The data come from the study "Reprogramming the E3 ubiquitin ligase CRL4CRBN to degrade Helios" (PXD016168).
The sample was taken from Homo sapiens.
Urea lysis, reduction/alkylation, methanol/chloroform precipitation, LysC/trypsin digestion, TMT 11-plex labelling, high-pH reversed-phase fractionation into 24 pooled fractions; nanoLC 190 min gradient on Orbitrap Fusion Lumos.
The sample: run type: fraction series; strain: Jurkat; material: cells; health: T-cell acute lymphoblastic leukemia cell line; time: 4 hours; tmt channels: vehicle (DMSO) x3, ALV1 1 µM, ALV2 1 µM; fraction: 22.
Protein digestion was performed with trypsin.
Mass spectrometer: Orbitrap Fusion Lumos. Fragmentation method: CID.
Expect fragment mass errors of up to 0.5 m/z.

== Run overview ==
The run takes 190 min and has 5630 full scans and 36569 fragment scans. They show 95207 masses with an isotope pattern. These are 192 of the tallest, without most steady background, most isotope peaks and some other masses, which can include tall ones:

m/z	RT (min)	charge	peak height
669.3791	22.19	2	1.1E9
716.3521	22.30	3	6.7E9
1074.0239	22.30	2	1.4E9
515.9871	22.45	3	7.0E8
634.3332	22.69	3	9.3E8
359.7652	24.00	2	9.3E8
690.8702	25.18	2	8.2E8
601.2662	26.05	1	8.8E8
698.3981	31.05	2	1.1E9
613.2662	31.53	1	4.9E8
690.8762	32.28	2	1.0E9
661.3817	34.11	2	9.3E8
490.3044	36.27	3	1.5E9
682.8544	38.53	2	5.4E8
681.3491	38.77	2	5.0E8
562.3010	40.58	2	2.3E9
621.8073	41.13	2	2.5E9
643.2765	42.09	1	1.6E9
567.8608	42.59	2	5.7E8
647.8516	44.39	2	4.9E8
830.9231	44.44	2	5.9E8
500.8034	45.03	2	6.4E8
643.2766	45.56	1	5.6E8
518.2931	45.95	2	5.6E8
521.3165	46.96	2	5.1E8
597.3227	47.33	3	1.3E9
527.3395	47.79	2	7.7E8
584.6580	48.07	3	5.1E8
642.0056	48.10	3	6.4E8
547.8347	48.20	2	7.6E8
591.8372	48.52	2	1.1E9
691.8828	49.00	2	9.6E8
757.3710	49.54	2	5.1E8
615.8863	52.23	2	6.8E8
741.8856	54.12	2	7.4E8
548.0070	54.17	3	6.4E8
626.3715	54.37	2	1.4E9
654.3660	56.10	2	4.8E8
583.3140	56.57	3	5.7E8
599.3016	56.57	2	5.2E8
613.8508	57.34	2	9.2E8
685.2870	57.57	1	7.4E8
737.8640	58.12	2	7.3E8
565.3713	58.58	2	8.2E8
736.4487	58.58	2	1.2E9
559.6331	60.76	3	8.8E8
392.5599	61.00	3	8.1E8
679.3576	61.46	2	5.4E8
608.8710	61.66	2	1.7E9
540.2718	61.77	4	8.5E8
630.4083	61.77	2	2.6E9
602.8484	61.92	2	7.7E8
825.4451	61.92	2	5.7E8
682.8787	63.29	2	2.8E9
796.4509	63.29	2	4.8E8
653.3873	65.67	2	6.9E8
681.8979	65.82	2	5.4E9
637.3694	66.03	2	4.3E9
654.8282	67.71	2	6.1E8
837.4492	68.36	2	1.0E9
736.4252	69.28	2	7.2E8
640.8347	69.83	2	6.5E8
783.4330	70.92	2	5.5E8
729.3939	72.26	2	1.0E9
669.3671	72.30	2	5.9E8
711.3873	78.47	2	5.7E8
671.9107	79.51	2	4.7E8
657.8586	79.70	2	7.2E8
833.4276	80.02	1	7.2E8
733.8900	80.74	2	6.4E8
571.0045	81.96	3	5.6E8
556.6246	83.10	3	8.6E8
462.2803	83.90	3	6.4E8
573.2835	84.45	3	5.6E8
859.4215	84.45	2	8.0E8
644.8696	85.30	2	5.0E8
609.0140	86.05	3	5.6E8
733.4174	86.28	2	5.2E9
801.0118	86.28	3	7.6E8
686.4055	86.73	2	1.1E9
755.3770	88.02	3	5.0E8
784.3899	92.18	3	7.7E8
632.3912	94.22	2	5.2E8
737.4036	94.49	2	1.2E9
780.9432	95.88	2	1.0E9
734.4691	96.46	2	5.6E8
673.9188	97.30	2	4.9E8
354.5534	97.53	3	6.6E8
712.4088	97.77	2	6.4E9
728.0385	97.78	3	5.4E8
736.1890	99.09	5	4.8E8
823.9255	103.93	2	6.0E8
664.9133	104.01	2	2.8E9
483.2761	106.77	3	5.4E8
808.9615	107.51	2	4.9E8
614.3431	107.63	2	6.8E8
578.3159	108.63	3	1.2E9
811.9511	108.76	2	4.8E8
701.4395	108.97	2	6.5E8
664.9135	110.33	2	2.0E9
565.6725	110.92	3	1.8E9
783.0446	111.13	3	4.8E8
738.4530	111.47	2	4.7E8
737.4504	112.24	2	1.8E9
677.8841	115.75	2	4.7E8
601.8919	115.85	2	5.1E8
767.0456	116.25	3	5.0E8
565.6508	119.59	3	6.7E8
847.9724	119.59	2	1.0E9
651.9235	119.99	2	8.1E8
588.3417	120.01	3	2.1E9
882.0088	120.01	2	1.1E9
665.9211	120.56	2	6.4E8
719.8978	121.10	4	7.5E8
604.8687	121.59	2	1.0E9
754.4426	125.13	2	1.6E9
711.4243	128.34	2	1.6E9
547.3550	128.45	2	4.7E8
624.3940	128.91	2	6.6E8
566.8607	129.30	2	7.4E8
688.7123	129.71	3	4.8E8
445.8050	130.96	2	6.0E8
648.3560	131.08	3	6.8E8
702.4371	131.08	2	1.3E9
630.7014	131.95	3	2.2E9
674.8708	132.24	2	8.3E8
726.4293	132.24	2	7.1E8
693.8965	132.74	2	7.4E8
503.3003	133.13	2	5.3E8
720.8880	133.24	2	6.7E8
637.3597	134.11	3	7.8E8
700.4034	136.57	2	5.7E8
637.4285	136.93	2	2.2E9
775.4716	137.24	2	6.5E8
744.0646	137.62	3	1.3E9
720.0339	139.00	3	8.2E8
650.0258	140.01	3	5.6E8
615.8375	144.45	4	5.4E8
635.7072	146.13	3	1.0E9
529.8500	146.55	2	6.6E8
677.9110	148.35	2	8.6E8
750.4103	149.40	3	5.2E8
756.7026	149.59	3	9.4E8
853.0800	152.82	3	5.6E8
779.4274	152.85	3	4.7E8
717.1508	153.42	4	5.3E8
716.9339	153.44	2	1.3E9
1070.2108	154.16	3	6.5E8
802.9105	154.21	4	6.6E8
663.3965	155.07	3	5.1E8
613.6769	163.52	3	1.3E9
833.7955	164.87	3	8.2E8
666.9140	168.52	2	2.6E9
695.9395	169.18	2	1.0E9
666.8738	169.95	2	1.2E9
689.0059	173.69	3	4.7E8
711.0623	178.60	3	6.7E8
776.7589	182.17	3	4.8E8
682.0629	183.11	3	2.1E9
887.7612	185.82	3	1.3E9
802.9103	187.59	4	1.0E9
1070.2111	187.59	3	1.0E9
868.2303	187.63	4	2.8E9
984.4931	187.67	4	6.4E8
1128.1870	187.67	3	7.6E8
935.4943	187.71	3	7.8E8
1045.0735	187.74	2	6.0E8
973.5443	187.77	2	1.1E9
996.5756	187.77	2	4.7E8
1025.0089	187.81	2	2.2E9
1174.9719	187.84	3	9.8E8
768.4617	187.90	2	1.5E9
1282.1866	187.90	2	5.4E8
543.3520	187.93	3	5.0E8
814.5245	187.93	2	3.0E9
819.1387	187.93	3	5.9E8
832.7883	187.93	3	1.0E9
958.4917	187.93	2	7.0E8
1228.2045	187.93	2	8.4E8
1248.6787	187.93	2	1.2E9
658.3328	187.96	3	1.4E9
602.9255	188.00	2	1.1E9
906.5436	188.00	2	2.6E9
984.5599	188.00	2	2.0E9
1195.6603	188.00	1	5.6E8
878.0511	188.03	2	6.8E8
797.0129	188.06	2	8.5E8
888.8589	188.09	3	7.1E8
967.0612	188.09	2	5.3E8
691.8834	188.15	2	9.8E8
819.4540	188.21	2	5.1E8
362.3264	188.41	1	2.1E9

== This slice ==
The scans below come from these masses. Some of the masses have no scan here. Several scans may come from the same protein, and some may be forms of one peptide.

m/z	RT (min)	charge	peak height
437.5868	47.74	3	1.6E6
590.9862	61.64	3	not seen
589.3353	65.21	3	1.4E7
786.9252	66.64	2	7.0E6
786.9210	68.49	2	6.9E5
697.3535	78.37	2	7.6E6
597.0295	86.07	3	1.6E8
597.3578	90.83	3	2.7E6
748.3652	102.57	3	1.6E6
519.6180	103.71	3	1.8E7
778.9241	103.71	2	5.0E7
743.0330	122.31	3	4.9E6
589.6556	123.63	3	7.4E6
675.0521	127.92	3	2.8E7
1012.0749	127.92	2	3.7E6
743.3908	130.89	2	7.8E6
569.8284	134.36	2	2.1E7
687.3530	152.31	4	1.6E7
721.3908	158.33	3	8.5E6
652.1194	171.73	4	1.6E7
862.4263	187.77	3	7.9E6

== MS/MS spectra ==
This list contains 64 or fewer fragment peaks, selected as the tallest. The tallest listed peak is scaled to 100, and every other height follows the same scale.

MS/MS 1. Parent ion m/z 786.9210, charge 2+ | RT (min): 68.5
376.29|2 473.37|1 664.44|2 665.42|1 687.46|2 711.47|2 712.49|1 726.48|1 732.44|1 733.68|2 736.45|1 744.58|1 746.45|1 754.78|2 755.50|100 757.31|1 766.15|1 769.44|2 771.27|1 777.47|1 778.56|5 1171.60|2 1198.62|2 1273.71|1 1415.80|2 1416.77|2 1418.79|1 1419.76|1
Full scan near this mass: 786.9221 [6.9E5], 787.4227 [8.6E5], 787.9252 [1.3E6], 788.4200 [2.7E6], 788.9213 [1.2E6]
Candidate peptides: {"[+229.1629]-AFSEISGM[+15.9949]EK[+229.1629]": 0.90}
From: Kinesin-like protein KIF15 (KIF15, Q9NS87)
Assignments: none made

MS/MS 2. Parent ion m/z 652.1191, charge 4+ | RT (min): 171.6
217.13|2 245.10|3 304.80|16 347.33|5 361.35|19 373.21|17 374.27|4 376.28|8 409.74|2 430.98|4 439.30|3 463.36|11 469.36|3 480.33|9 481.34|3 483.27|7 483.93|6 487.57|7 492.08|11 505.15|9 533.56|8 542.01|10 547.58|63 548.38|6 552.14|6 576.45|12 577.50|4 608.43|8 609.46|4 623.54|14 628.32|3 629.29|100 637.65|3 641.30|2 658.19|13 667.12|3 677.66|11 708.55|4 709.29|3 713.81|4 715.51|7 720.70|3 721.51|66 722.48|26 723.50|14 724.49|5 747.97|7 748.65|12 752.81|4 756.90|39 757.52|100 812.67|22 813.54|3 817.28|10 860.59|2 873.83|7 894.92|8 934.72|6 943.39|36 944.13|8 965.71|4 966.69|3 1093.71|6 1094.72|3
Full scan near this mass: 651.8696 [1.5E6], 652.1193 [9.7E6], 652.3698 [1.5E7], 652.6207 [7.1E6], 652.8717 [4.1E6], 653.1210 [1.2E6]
Candidate peptides: {"[+229.1629]-LHQLPFQPTPDELHFLSK[+229.1629]": 0.99}
From: Microtubule-associated serine/threonine-protein kinase 3 (MAST3, O60307)
Assignments: [(376.28, "y(1)"), (463.36, "y(2)"), (576.45, "y(3)"), (723.50, "y(4)"), (860.59, "y(5)"), (658.19, "y(9)++"), (708.55, "y(10)++"), (756.90, "y(11)++"), (505.15, "y(11)+++"), (943.39, "y(14)++"), (629.29, "y(14)+++"), (480.33, "b(2)"), (608.43, "b(3)"), (304.80, "b(3)++"), (721.51, "b(4)"), (361.35, "b(4)++"), (965.71, "b(6)"), (1093.71, "b(7)"), (547.58, "b(7)++"), (817.28, "b(12)++"), (677.66, "b(15)+++"), (481.34, "b(2) isotope"), (577.50, "y(3) isotope"), (722.48, "b(4) isotope"), (724.49, "y(4) isotope"), (966.69, "b(6) isotope"), (1094.72, "b(7) isotope")]

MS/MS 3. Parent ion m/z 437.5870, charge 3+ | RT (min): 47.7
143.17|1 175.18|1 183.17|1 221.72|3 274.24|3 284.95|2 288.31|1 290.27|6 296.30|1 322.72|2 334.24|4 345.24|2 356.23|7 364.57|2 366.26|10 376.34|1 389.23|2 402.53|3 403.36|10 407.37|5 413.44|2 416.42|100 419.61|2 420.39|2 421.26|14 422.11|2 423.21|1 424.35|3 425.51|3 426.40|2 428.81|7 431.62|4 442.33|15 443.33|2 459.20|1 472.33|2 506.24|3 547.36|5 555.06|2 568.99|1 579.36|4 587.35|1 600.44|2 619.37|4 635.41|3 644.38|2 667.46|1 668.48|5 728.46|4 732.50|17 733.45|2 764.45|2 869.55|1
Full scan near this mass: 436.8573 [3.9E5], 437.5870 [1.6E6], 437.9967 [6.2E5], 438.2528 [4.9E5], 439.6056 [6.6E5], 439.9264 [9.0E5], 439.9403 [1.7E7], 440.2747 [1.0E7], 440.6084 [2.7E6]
Candidate peptides: {"[+229.1629]-M[+15.9949]ELLHPLGR": 0.99}
From: Methylmalonyl-CoA epimerase, mitochondrial (MCEE, Q96PE7)
Assignments: [(345.24, "y(3)"), (442.33, "y(4)"), (221.72, "y(4)++"), (579.36, "y(5)"), (290.27, "y(5)++"), (403.36, "y(7)++"), (506.24, "b(2)"), (619.37, "b(3)"), (732.50, "b(4)"), (869.55, "b(5)"), (443.33, "y(4) isotope"), (733.45, "b(4) isotope")]

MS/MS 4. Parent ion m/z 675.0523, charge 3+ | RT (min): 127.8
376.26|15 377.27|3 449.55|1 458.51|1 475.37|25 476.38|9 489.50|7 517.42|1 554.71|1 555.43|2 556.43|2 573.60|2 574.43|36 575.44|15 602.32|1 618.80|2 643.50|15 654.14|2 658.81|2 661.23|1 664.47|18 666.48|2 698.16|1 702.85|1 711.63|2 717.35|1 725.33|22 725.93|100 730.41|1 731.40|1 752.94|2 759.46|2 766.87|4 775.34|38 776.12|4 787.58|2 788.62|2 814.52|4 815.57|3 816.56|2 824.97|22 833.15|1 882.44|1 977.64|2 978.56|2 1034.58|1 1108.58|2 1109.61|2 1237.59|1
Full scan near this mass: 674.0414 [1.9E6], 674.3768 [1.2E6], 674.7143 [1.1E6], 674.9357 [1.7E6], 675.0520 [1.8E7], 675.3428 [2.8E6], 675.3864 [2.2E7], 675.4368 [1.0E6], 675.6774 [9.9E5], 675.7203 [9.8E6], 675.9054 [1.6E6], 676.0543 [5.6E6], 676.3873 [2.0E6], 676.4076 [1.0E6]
Candidate peptides: {"[+229.1629]-TNQLQYMQNVVVK[+229.1629]": 0.99}
From: Bromodomain-containing protein 3 (BRD3, Q15059)
Assignments: [(376.26, "y(1)"), (475.37, "y(2)"), (574.43, "y(3)"), (787.58, "y(5)"), (814.52, "b(5)"), (977.64, "b(6)"), (489.50, "b(6)++"), (1108.58, "b(7)"), (618.80, "b(8)++"), (725.33, "b(10)++"), (775.34, "b(11)++"), (377.27, "y(1) isotope"), (476.38, "y(2) isotope"), (575.44, "y(3) isotope")]

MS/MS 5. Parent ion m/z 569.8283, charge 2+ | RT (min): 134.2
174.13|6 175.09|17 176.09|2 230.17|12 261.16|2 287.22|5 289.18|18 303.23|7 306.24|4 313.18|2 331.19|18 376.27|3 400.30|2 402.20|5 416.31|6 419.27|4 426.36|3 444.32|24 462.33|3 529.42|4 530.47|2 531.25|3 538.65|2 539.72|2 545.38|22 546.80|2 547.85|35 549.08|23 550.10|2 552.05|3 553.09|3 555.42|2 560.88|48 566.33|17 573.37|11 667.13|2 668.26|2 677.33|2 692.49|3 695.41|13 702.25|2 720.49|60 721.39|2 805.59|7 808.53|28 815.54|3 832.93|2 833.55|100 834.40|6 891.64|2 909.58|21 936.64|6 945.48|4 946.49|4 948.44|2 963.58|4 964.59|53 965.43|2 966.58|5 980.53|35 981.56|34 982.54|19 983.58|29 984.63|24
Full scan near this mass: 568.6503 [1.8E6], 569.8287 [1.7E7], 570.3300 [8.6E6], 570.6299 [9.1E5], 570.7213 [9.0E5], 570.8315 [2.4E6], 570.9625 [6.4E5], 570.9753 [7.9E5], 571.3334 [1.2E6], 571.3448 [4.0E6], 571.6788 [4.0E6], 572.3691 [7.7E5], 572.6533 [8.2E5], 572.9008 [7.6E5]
Candidate peptides: {"[+229.1629]-TLEFLMR": 0.99}
From: Rho GTPase-activating protein 30 (ARHGAP30, Q7Z6I6) (or a close relative)
Assignments: [(175.09, "y(1)"), (306.24, "y(2)"), (419.27, "y(3)"), (566.33, "y(4)"), (695.41, "y(5)"), (808.53, "y(6)"), (331.19, "b(1)"), (444.32, "b(2)"), (573.37, "b(3)"), (720.49, "b(4)"), (833.55, "b(5)"), (964.59, "b(6)"), (289.18, "y(2)-NH3"), (402.20, "y(3)-NH3"), (677.33, "y(5)-H2O"), (426.36, "b(2)-H2O"), (555.42, "b(3)-H2O"), (815.54, "b(5)-H2O"), (303.23, "a(1)"), (416.31, "a(2)"), (545.38, "a(3)"), (692.49, "a(4)"), (805.59, "a(5)"), (936.64, "a(6)"), (560.88, "p-H2O++"), (721.39, "b(4) isotope"), (834.40, "b(5) isotope"), (965.43, "b(6) isotope")]

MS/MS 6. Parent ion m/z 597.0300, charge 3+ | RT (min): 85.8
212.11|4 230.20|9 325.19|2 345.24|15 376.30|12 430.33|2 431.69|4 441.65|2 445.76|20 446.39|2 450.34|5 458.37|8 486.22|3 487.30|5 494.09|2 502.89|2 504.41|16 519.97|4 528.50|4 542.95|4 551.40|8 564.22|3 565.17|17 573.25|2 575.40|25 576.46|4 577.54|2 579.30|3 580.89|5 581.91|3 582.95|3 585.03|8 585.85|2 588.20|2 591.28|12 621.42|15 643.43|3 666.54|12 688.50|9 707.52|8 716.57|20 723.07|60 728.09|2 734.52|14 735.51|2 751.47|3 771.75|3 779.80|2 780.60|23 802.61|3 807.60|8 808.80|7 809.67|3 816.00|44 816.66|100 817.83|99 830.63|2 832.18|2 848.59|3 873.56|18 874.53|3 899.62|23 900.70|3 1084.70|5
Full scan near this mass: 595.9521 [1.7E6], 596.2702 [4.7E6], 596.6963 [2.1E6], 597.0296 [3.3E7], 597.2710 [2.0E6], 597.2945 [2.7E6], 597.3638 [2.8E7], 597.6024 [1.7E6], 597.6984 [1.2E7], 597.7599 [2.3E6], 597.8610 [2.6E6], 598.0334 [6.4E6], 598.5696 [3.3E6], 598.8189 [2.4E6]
Candidate peptides: {"[+229.1629]-DLYIRPNIAQK[+229.1629]": 0.99}
From: FACT complex subunit SPT16 (SUPT16H, Q9Y5B9)
Assignments: [(376.30, "y(1)"), (504.41, "y(2)"), (575.40, "y(3)"), (688.50, "y(4)"), (802.61, "y(5)"), (899.62, "y(6)"), (450.34, "y(6)++"), (528.50, "y(7)++"), (585.03, "y(8)++"), (666.54, "y(9)++"), (723.07, "y(10)++"), (345.24, "b(1)"), (458.37, "b(2)"), (621.42, "b(3)"), (734.52, "b(4)"), (445.76, "b(5)++"), (551.40, "b(7)++"), (643.43, "b(9)++"), (707.52, "b(10)++"), (716.57, "b(4)-H2O"), (873.56, "b(5)-NH3"), (1084.70, "b(7)-NH3"), (430.33, "a(2)"), (591.28, "p-H2O+++"), (576.46, "y(3) isotope"), (735.51, "b(4) isotope"), (874.53, "b(5)-NH3 isotope"), (900.70, "y(6) isotope")]

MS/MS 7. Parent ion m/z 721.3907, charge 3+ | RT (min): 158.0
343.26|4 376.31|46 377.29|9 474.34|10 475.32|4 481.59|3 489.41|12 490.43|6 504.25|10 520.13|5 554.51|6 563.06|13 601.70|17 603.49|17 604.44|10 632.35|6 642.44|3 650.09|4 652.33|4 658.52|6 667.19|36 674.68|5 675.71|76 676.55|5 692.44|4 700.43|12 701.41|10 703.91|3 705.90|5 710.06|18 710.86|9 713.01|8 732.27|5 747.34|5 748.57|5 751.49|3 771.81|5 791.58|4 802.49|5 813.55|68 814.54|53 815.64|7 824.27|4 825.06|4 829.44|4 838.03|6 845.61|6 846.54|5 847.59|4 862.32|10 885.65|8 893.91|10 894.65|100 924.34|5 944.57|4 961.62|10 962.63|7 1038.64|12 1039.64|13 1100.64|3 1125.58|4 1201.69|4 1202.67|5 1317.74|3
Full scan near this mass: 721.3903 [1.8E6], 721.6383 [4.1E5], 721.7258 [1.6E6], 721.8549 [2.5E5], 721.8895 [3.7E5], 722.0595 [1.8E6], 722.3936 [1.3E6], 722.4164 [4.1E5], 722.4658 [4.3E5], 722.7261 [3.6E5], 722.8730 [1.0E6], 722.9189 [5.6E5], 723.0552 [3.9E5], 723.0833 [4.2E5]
Candidate peptides: {"[+229.1629]-LMPELPQYDQDNLK[+229.1629]": 0.99}
From: E3 ubiquitin-protein ligase listerin (LTN1, O94822)
Assignments: [(376.31, "y(1)"), (489.41, "y(2)"), (603.49, "y(3)"), (961.62, "y(6)"), (563.06, "y(7)++"), (675.71, "y(9)++"), (343.26, "b(1)"), (474.34, "b(2)"), (700.43, "b(4)"), (813.55, "b(5)"), (1038.64, "b(7)"), (1201.69, "b(8)"), (601.70, "b(8)++"), (893.91, "b(13)++"), (944.57, "y(6)-NH3"), (377.29, "y(1) isotope"), (475.32, "b(2) isotope"), (962.63, "y(6) isotope")]

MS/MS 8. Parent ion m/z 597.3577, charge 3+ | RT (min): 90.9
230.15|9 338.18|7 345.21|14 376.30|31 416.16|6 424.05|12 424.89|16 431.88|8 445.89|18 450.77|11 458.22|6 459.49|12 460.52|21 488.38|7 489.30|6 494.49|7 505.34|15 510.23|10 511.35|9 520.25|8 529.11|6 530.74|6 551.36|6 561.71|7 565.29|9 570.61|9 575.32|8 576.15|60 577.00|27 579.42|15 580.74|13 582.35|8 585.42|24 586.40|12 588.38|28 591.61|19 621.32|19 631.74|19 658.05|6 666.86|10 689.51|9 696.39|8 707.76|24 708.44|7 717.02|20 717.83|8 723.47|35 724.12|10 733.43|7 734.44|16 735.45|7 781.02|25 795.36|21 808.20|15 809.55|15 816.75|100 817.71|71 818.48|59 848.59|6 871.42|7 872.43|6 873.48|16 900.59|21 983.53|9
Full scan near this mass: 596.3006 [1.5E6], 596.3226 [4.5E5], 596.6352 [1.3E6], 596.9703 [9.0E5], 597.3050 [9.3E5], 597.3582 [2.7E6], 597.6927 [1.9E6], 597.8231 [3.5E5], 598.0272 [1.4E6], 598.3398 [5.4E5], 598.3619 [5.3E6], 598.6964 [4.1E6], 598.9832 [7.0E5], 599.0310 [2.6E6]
Compared with scan 6, the neutral mass is about 0.98 Da heavier. Recurring here: that scan's b(4), b(5)++, b(7)++, y(1), y(6)++, y(8)++, y(9)++ and y(10)++.
Candidate peptides: {"[+229.1629]-DLYIRPNIAQ[+0.9840]K[+229.1629]": 0.99}
From: FACT complex subunit SPT16 (SUPT16H, Q9Y5B9)
Assignments: [(376.30, "y(1)"), (505.34, "y(2)"), (689.51, "y(4)"), (900.59, "y(6)"), (450.77, "y(6)++"), (529.11, "y(7)++"), (585.42, "y(8)++"), (666.86, "y(9)++"), (723.47, "y(10)++"), (345.21, "b(1)"), (458.22, "b(2)"), (621.32, "b(3)"), (734.44, "b(4)"), (445.89, "b(5)++"), (494.49, "b(6)++"), (551.36, "b(7)++"), (488.38, "y(2)-NH3"), (591.61, "p-H2O+++"), (735.45, "b(4) isotope")]

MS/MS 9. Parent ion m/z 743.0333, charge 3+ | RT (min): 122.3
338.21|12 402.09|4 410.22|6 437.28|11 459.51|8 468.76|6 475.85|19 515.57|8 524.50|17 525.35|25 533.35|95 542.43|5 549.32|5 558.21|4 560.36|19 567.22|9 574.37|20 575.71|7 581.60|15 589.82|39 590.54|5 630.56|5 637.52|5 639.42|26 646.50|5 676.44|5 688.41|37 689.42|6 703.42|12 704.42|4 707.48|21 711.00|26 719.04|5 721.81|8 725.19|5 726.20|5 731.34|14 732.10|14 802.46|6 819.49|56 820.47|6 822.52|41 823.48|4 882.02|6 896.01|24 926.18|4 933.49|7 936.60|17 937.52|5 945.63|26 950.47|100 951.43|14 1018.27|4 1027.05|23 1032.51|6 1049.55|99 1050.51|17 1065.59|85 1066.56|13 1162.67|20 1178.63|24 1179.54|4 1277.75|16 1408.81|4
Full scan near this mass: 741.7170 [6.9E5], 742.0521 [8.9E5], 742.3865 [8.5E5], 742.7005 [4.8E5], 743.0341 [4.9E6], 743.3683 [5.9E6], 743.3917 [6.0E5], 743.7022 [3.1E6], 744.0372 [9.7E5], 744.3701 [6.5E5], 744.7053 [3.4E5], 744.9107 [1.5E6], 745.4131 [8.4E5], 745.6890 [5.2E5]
Candidate peptides: {"[+229.1629]-ATGTFDNEIVMMNHVYR": 0.99}
From: Microtubule-associated serine/threonine-protein kinase 3 (MAST3, O60307)
Assignments: [(338.21, "y(2)"), (437.28, "y(3)"), (574.37, "y(4)"), (688.41, "y(5)"), (819.49, "y(6)"), (410.22, "y(6)++"), (950.47, "y(7)"), (475.85, "y(7)++"), (1049.55, "y(8)"), (525.35, "y(8)++"), (1162.67, "y(9)"), (646.50, "y(10)++"), (703.42, "y(11)++"), (560.36, "b(4)"), (707.48, "b(5)"), (822.52, "b(6)"), (1065.59, "b(8)"), (533.35, "b(8)++"), (1178.63, "b(9)"), (589.82, "b(9)++"), (1277.75, "b(10)"), (639.42, "b(10)++"), (1408.81, "b(11)"), (896.01, "b(14)++"), (945.63, "b(15)++"), (1027.05, "b(16)++"), (802.46, "y(6)-NH3"), (933.49, "y(7)-NH3"), (1032.51, "y(8)-NH3"), (542.43, "b(4)-H2O"), (524.50, "b(8)-H2O++"), (630.56, "b(10)-H2O++"), (936.60, "b(7) or b(15)-H2O++"), (820.47, "y(6) isotope"), (823.48, "b(6) isotope"), (951.43, "y(7) isotope"), (1050.51, "y(8) isotope"), (1066.56, "b(8) isotope"), (1179.54, "b(9) isotope")]

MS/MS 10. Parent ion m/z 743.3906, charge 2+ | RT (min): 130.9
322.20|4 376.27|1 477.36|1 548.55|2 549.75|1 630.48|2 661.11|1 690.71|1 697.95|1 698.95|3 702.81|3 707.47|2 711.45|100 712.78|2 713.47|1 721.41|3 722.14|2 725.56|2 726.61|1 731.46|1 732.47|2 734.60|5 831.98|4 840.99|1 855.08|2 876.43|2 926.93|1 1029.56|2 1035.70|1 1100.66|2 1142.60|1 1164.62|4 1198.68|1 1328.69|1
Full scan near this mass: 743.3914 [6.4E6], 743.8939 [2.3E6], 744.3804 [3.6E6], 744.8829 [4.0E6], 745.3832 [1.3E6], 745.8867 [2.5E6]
Candidate peptides: {"[+229.1629]-NLGFGM[+15.9949]GIEFR": 0.90}
From: FACT complex subunit SPT16 (SUPT16H, Q9Y5B9)
Assignments: [(322.20, "y(2)"), (1164.62, "b(9)"), (734.60, "p-H2O++")]

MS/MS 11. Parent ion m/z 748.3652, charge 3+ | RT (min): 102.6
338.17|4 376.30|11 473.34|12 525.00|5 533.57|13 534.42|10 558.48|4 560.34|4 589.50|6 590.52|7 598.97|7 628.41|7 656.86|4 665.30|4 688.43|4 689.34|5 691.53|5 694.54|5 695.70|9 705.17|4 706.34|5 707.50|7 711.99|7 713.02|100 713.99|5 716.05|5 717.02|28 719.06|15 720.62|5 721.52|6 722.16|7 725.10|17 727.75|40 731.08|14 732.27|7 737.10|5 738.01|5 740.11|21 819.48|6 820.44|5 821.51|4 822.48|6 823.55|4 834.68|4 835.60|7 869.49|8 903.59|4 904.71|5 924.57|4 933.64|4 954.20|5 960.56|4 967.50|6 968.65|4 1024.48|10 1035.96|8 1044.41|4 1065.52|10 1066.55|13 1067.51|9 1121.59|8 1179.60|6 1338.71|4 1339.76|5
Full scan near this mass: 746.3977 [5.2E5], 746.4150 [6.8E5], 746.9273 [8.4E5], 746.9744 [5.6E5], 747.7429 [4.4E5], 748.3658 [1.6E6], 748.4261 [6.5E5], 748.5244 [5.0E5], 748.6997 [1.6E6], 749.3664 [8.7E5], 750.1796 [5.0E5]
Compared with scan 9, this peptide measures about 16.00 Da heavier. The peaks in common include scan 9's b(4), b(5), b(6), y(2), y(5) and y(6).
Candidate peptides: {"[+229.1629]-ATGTFDNEIVM[+15.9949]MNHVYR": 0.80, "[+229.1629]-ATGTFDNEIVMM[+15.9949]NHVYR": 0.10}
From: Microtubule-associated serine/threonine-protein kinase 3 (MAST3, O60307)
Assignments for the first candidate: [(338.17, "y(2)"), (688.43, "y(5)"), (819.48, "y(6)"), (560.34, "b(4)"), (707.50, "b(5)"), (822.48, "b(6)"), (713.02, "b(11)++"), (835.60, "b(13)++"), (689.34, "b(5)-H2O"), (533.57, "y(8)++ or b(8)++"), (1065.52, "y(8) or b(8)")]

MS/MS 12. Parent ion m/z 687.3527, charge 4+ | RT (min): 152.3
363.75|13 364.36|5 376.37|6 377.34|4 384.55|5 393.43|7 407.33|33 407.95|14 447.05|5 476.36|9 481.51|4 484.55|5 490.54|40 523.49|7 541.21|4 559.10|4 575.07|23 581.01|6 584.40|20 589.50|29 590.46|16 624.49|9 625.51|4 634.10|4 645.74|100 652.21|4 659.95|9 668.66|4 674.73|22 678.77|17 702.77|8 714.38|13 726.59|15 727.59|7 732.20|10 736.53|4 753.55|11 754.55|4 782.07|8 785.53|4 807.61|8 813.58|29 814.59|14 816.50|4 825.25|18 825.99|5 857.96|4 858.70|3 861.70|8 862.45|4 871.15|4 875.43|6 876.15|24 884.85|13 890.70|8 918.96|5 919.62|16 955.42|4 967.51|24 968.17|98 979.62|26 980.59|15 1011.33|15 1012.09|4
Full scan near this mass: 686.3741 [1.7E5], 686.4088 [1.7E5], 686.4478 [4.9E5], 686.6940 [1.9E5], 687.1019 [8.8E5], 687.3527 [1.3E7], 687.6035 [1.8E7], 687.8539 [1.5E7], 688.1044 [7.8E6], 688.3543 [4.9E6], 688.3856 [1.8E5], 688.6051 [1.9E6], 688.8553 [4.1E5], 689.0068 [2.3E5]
Candidate peptides: {"[+229.1629]-FVLHSPGMSVC[+57.0215]WHPEETFK[+229.1629]": 0.99}
From: Nucleoporin Nup37 (NUP37, Q8NFH4)
Assignments: [(376.37, "y(1)"), (523.49, "y(2)"), (624.49, "y(3)"), (753.55, "y(4)"), (979.62, "y(6)"), (490.54, "y(6)++"), (732.20, "y(9)++"), (825.25, "y(11)++"), (890.70, "y(12)++"), (918.96, "y(13)++"), (645.74, "y(14)+++"), (1011.33, "y(15)++"), (674.73, "y(15)+++"), (476.36, "b(2)"), (589.50, "b(3)"), (726.59, "b(4)"), (363.75, "b(4)++"), (813.58, "b(5)"), (407.33, "b(5)++"), (884.85, "b(13)++"), (736.53, "y(4)-NH3"), (967.51, "y(14)++ or b(7)"), (625.51, "y(3) isotope"), (727.59, "b(4) isotope"), (754.55, "y(4) isotope"), (814.59, "b(5) isotope"), (980.59, "y(6) isotope")]

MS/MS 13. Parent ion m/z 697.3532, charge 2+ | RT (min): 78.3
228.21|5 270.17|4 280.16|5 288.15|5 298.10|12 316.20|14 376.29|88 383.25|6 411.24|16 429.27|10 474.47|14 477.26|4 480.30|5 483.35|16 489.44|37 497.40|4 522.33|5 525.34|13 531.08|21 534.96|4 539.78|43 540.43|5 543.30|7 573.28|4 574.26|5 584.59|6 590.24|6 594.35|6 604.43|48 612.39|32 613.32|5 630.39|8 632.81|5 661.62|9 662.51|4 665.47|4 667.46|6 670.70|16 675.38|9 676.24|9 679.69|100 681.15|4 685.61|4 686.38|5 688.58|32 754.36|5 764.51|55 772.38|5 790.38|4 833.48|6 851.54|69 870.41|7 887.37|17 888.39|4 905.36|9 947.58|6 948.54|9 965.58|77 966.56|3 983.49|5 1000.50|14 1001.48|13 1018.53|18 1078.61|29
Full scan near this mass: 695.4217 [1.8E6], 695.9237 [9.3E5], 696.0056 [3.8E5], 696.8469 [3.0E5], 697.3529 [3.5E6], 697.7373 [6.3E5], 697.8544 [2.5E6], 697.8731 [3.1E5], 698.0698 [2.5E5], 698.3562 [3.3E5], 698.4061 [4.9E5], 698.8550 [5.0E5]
Candidate peptides: {"EWLNSC[+57.0215]DLK[+229.1629]": 0.99}
From: FACT complex subunit SPT16 (SUPT16H, Q9Y5B9)
Assignments: [(376.29, "y(1)"), (489.44, "y(2)"), (604.43, "y(3)"), (764.51, "y(4)"), (851.54, "y(5)"), (965.58, "y(6)"), (483.35, "y(6)++"), (1078.61, "y(7)"), (539.78, "y(7)++"), (316.20, "b(2)"), (429.27, "b(3)"), (543.30, "b(4)"), (630.39, "b(5)"), (790.38, "b(6)"), (905.36, "b(7)"), (1018.53, "b(8)"), (833.48, "y(5)-H2O"), (947.58, "y(6)-H2O"), (948.54, "y(6)-NH3"), (474.47, "y(6)-H2O++"), (531.08, "y(7)-H2O++"), (298.10, "b(2)-H2O"), (411.24, "b(3)-H2O"), (525.34, "b(4)-H2O"), (612.39, "b(5)-H2O"), (772.38, "b(6)-H2O"), (887.37, "b(7)-H2O"), (1000.50, "b(8)-H2O"), (288.15, "a(2)"), (688.58, "p-H2O++"), (966.56, "y(6) isotope")]

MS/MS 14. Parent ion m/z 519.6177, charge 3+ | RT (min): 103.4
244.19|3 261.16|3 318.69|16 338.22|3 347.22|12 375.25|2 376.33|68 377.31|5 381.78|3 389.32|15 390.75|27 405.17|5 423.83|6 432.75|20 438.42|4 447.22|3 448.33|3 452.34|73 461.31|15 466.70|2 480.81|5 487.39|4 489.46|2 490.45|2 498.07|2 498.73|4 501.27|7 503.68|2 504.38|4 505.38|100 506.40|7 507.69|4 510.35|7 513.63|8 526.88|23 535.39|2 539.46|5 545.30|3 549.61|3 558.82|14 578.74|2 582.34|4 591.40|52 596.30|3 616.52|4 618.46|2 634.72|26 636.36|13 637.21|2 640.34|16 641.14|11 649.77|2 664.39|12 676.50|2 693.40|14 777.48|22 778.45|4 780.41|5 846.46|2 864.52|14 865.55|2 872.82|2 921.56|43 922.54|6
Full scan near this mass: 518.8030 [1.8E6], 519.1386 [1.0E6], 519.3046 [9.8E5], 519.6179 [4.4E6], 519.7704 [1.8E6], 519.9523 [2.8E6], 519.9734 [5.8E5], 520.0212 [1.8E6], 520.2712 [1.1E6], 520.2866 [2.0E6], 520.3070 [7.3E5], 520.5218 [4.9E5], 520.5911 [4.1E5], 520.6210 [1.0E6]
Candidate peptides: {"[+229.1629]-AFSEISGMEK[+229.1629]": 0.99}
From: Kinesin-like protein KIF15 (KIF15, Q9NS87)
Assignments: [(376.33, "y(1)"), (505.38, "y(2)"), (636.36, "y(3)"), (318.69, "y(3)++"), (693.40, "y(4)"), (347.22, "y(4)++"), (780.41, "y(5)"), (390.75, "y(5)++"), (447.22, "y(6)++"), (448.33, "b(2)"), (535.39, "b(3)"), (664.39, "b(4)"), (777.48, "b(5)"), (389.32, "b(5)++"), (864.52, "b(6)"), (432.75, "b(6)++"), (921.56, "b(7)"), (461.31, "b(7)++"), (526.88, "b(8)++"), (591.40, "b(9)++"), (487.39, "y(2)-H2O"), (618.46, "y(3)-H2O"), (846.46, "b(6)-H2O"), (452.34, "b(7)-H2O++"), (377.31, "y(1) isotope"), (506.40, "y(2) isotope"), (637.21, "y(3) isotope"), (778.45, "b(5) isotope"), (865.55, "b(6) isotope"), (922.54, "b(7) isotope")]

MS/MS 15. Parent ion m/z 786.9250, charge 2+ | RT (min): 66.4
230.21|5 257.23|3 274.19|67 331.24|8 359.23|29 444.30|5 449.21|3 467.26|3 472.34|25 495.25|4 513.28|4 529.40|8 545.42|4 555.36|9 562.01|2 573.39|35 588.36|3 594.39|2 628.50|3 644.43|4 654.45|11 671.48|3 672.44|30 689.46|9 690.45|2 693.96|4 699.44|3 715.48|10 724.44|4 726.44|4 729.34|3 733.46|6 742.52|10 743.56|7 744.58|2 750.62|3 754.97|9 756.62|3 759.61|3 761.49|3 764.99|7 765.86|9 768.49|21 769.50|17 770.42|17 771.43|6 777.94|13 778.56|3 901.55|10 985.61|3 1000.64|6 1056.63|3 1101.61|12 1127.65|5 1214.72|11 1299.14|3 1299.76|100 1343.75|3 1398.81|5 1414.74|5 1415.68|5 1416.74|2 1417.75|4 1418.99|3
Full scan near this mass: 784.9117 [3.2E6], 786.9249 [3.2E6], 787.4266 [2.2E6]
Candidate peptides: {"[+229.1629]-ELTVDPTAAGDVR": 0.99}
From: Kinesin-like protein KIF2A (KIF2A, O00139)
Assignments: [(274.19, "y(2)"), (588.36, "y(6)"), (689.46, "y(7)"), (901.55, "y(9)"), (1000.64, "y(10)"), (1101.61, "y(11)"), (1214.72, "y(12)"), (359.23, "b(1)"), (472.34, "b(2)"), (573.39, "b(3)"), (672.44, "b(4)"), (985.61, "b(7)"), (1056.63, "b(8)"), (1127.65, "b(9)"), (1299.76, "b(11)"), (1398.81, "b(12)"), (257.23, "y(2)-NH3"), (671.48, "y(7)-H2O"), (768.49, "y(8)-H2O"), (555.36, "b(3)-H2O"), (654.45, "b(4)-H2O"), (331.24, "a(1)"), (444.30, "a(2)"), (545.42, "a(3)"), (644.43, "a(4)"), (759.61, "a(5)"), (777.94, "p-H2O++"), (690.45, "y(7) isotope")]

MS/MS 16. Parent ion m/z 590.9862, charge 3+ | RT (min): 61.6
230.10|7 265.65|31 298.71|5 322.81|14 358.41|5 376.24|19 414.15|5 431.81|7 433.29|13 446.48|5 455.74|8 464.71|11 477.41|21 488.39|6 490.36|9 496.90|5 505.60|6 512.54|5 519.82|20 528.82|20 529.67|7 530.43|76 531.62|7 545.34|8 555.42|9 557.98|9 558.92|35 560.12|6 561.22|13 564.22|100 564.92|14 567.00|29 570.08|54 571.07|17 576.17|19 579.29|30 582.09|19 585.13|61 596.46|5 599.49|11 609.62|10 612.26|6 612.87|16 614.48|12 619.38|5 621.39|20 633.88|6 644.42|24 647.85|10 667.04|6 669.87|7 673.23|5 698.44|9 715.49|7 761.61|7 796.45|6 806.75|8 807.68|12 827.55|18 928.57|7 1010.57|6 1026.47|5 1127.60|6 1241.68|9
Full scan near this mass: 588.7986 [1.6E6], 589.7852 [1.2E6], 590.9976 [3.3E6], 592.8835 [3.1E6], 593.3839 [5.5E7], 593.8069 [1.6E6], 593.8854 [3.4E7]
Candidate peptides: {"[+229.1629]-SYAFETQANPGK[+229.1629]": 0.99}
From: Rho GTPase-activating protein 30 (ARHGAP30, Q7Z6I6)
Assignments: [(376.24, "y(1)"), (433.29, "y(2)"), (530.43, "y(3)"), (265.65, "y(3)++"), (644.42, "y(4)"), (322.81, "y(4)++"), (715.49, "y(5)"), (827.55, "b(5)"), (928.57, "b(6)"), (464.71, "b(6)++"), (1127.60, "b(8)"), (564.22, "b(8)++"), (1241.68, "b(9)"), (621.39, "b(9)++"), (669.87, "b(10)++"), (455.74, "b(6)-H2O++"), (519.82, "b(7)-H2O++"), (555.42, "b(8)-H2O++"), (585.13, "p-H2O+++"), (531.62, "y(3) isotope")]

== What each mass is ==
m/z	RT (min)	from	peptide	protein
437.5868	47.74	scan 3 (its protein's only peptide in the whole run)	[+229.1629]-M[+15.9949]ELLHPLGR	MCEE (rests on one peptide)
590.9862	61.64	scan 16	[+229.1629]-SYAFETQANPGK[+229.1629]	ARHGAP30
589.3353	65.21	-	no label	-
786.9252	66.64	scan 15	[+229.1629]-ELTVDPTAAGDVR	KIF2A
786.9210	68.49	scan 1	[+229.1629]-AFSEISGM[+15.9949]EK[+229.1629]	KIF15
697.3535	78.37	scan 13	EWLNSC[+57.0215]DLK[+229.1629]	SUPT16H
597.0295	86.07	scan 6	[+229.1629]-DLYIRPNIAQK[+229.1629]	SUPT16H
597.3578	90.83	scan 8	[+229.1629]-DLYIRPNIAQ[+0.9840]K[+229.1629]	SUPT16H
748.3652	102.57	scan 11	[+229.1629]-ATGTFDNEIVM[+15.9949]MNHVYR (site uncertain)	MAST3
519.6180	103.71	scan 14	[+229.1629]-AFSEISGMEK[+229.1629]	KIF15
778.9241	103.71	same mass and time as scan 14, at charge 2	[+229.1629]-AFSEISGMEK[+229.1629]	KIF15
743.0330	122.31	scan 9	[+229.1629]-ATGTFDNEIVMMNHVYR	MAST3
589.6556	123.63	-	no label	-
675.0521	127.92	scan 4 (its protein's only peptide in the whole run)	[+229.1629]-TNQLQYMQNVVVK[+229.1629]	BRD3 (rests on one peptide)
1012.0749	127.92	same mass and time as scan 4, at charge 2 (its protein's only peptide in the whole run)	[+229.1629]-TNQLQYMQNVVVK[+229.1629]	BRD3 (rests on one peptide)
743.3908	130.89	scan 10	[+229.1629]-NLGFGM[+15.9949]GIEFR	SUPT16H
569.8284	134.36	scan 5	[+229.1629]-TLEFLMR	ARHGAP30 (or a close relative)
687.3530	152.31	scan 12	[+229.1629]-FVLHSPGMSVC[+57.0215]WHPEETFK[+229.1629]	NUP37
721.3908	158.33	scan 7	[+229.1629]-LMPELPQYDQDNLK[+229.1629]	LTN1
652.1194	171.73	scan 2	[+229.1629]-LHQLPFQPTPDELHFLSK[+229.1629]	MAST3
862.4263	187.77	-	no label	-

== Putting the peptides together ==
- Scans 2, 9 and 11: 2 peptides of Microtubule-associated serine/threonine-protein kinase 3 (MAST3, O60307). These scans cover residues 113-130 and 161-177 of its 1309 residues.
- Scans 5 and 16: 2 peptides of Rho GTPase-activating protein 30 (ARHGAP30, Q7Z6I6). These scans cover residues 144-150 and 1086-1097 of its 1101 residues. 1 of the peptides could also come from a close relative.
- Scans 6, 8, 10 and 13: 3 peptides of FACT complex subunit SPT16 (SUPT16H, Q9Y5B9). These scans cover residues 347-357, 664-674 and 884-892 of its 1047 residues.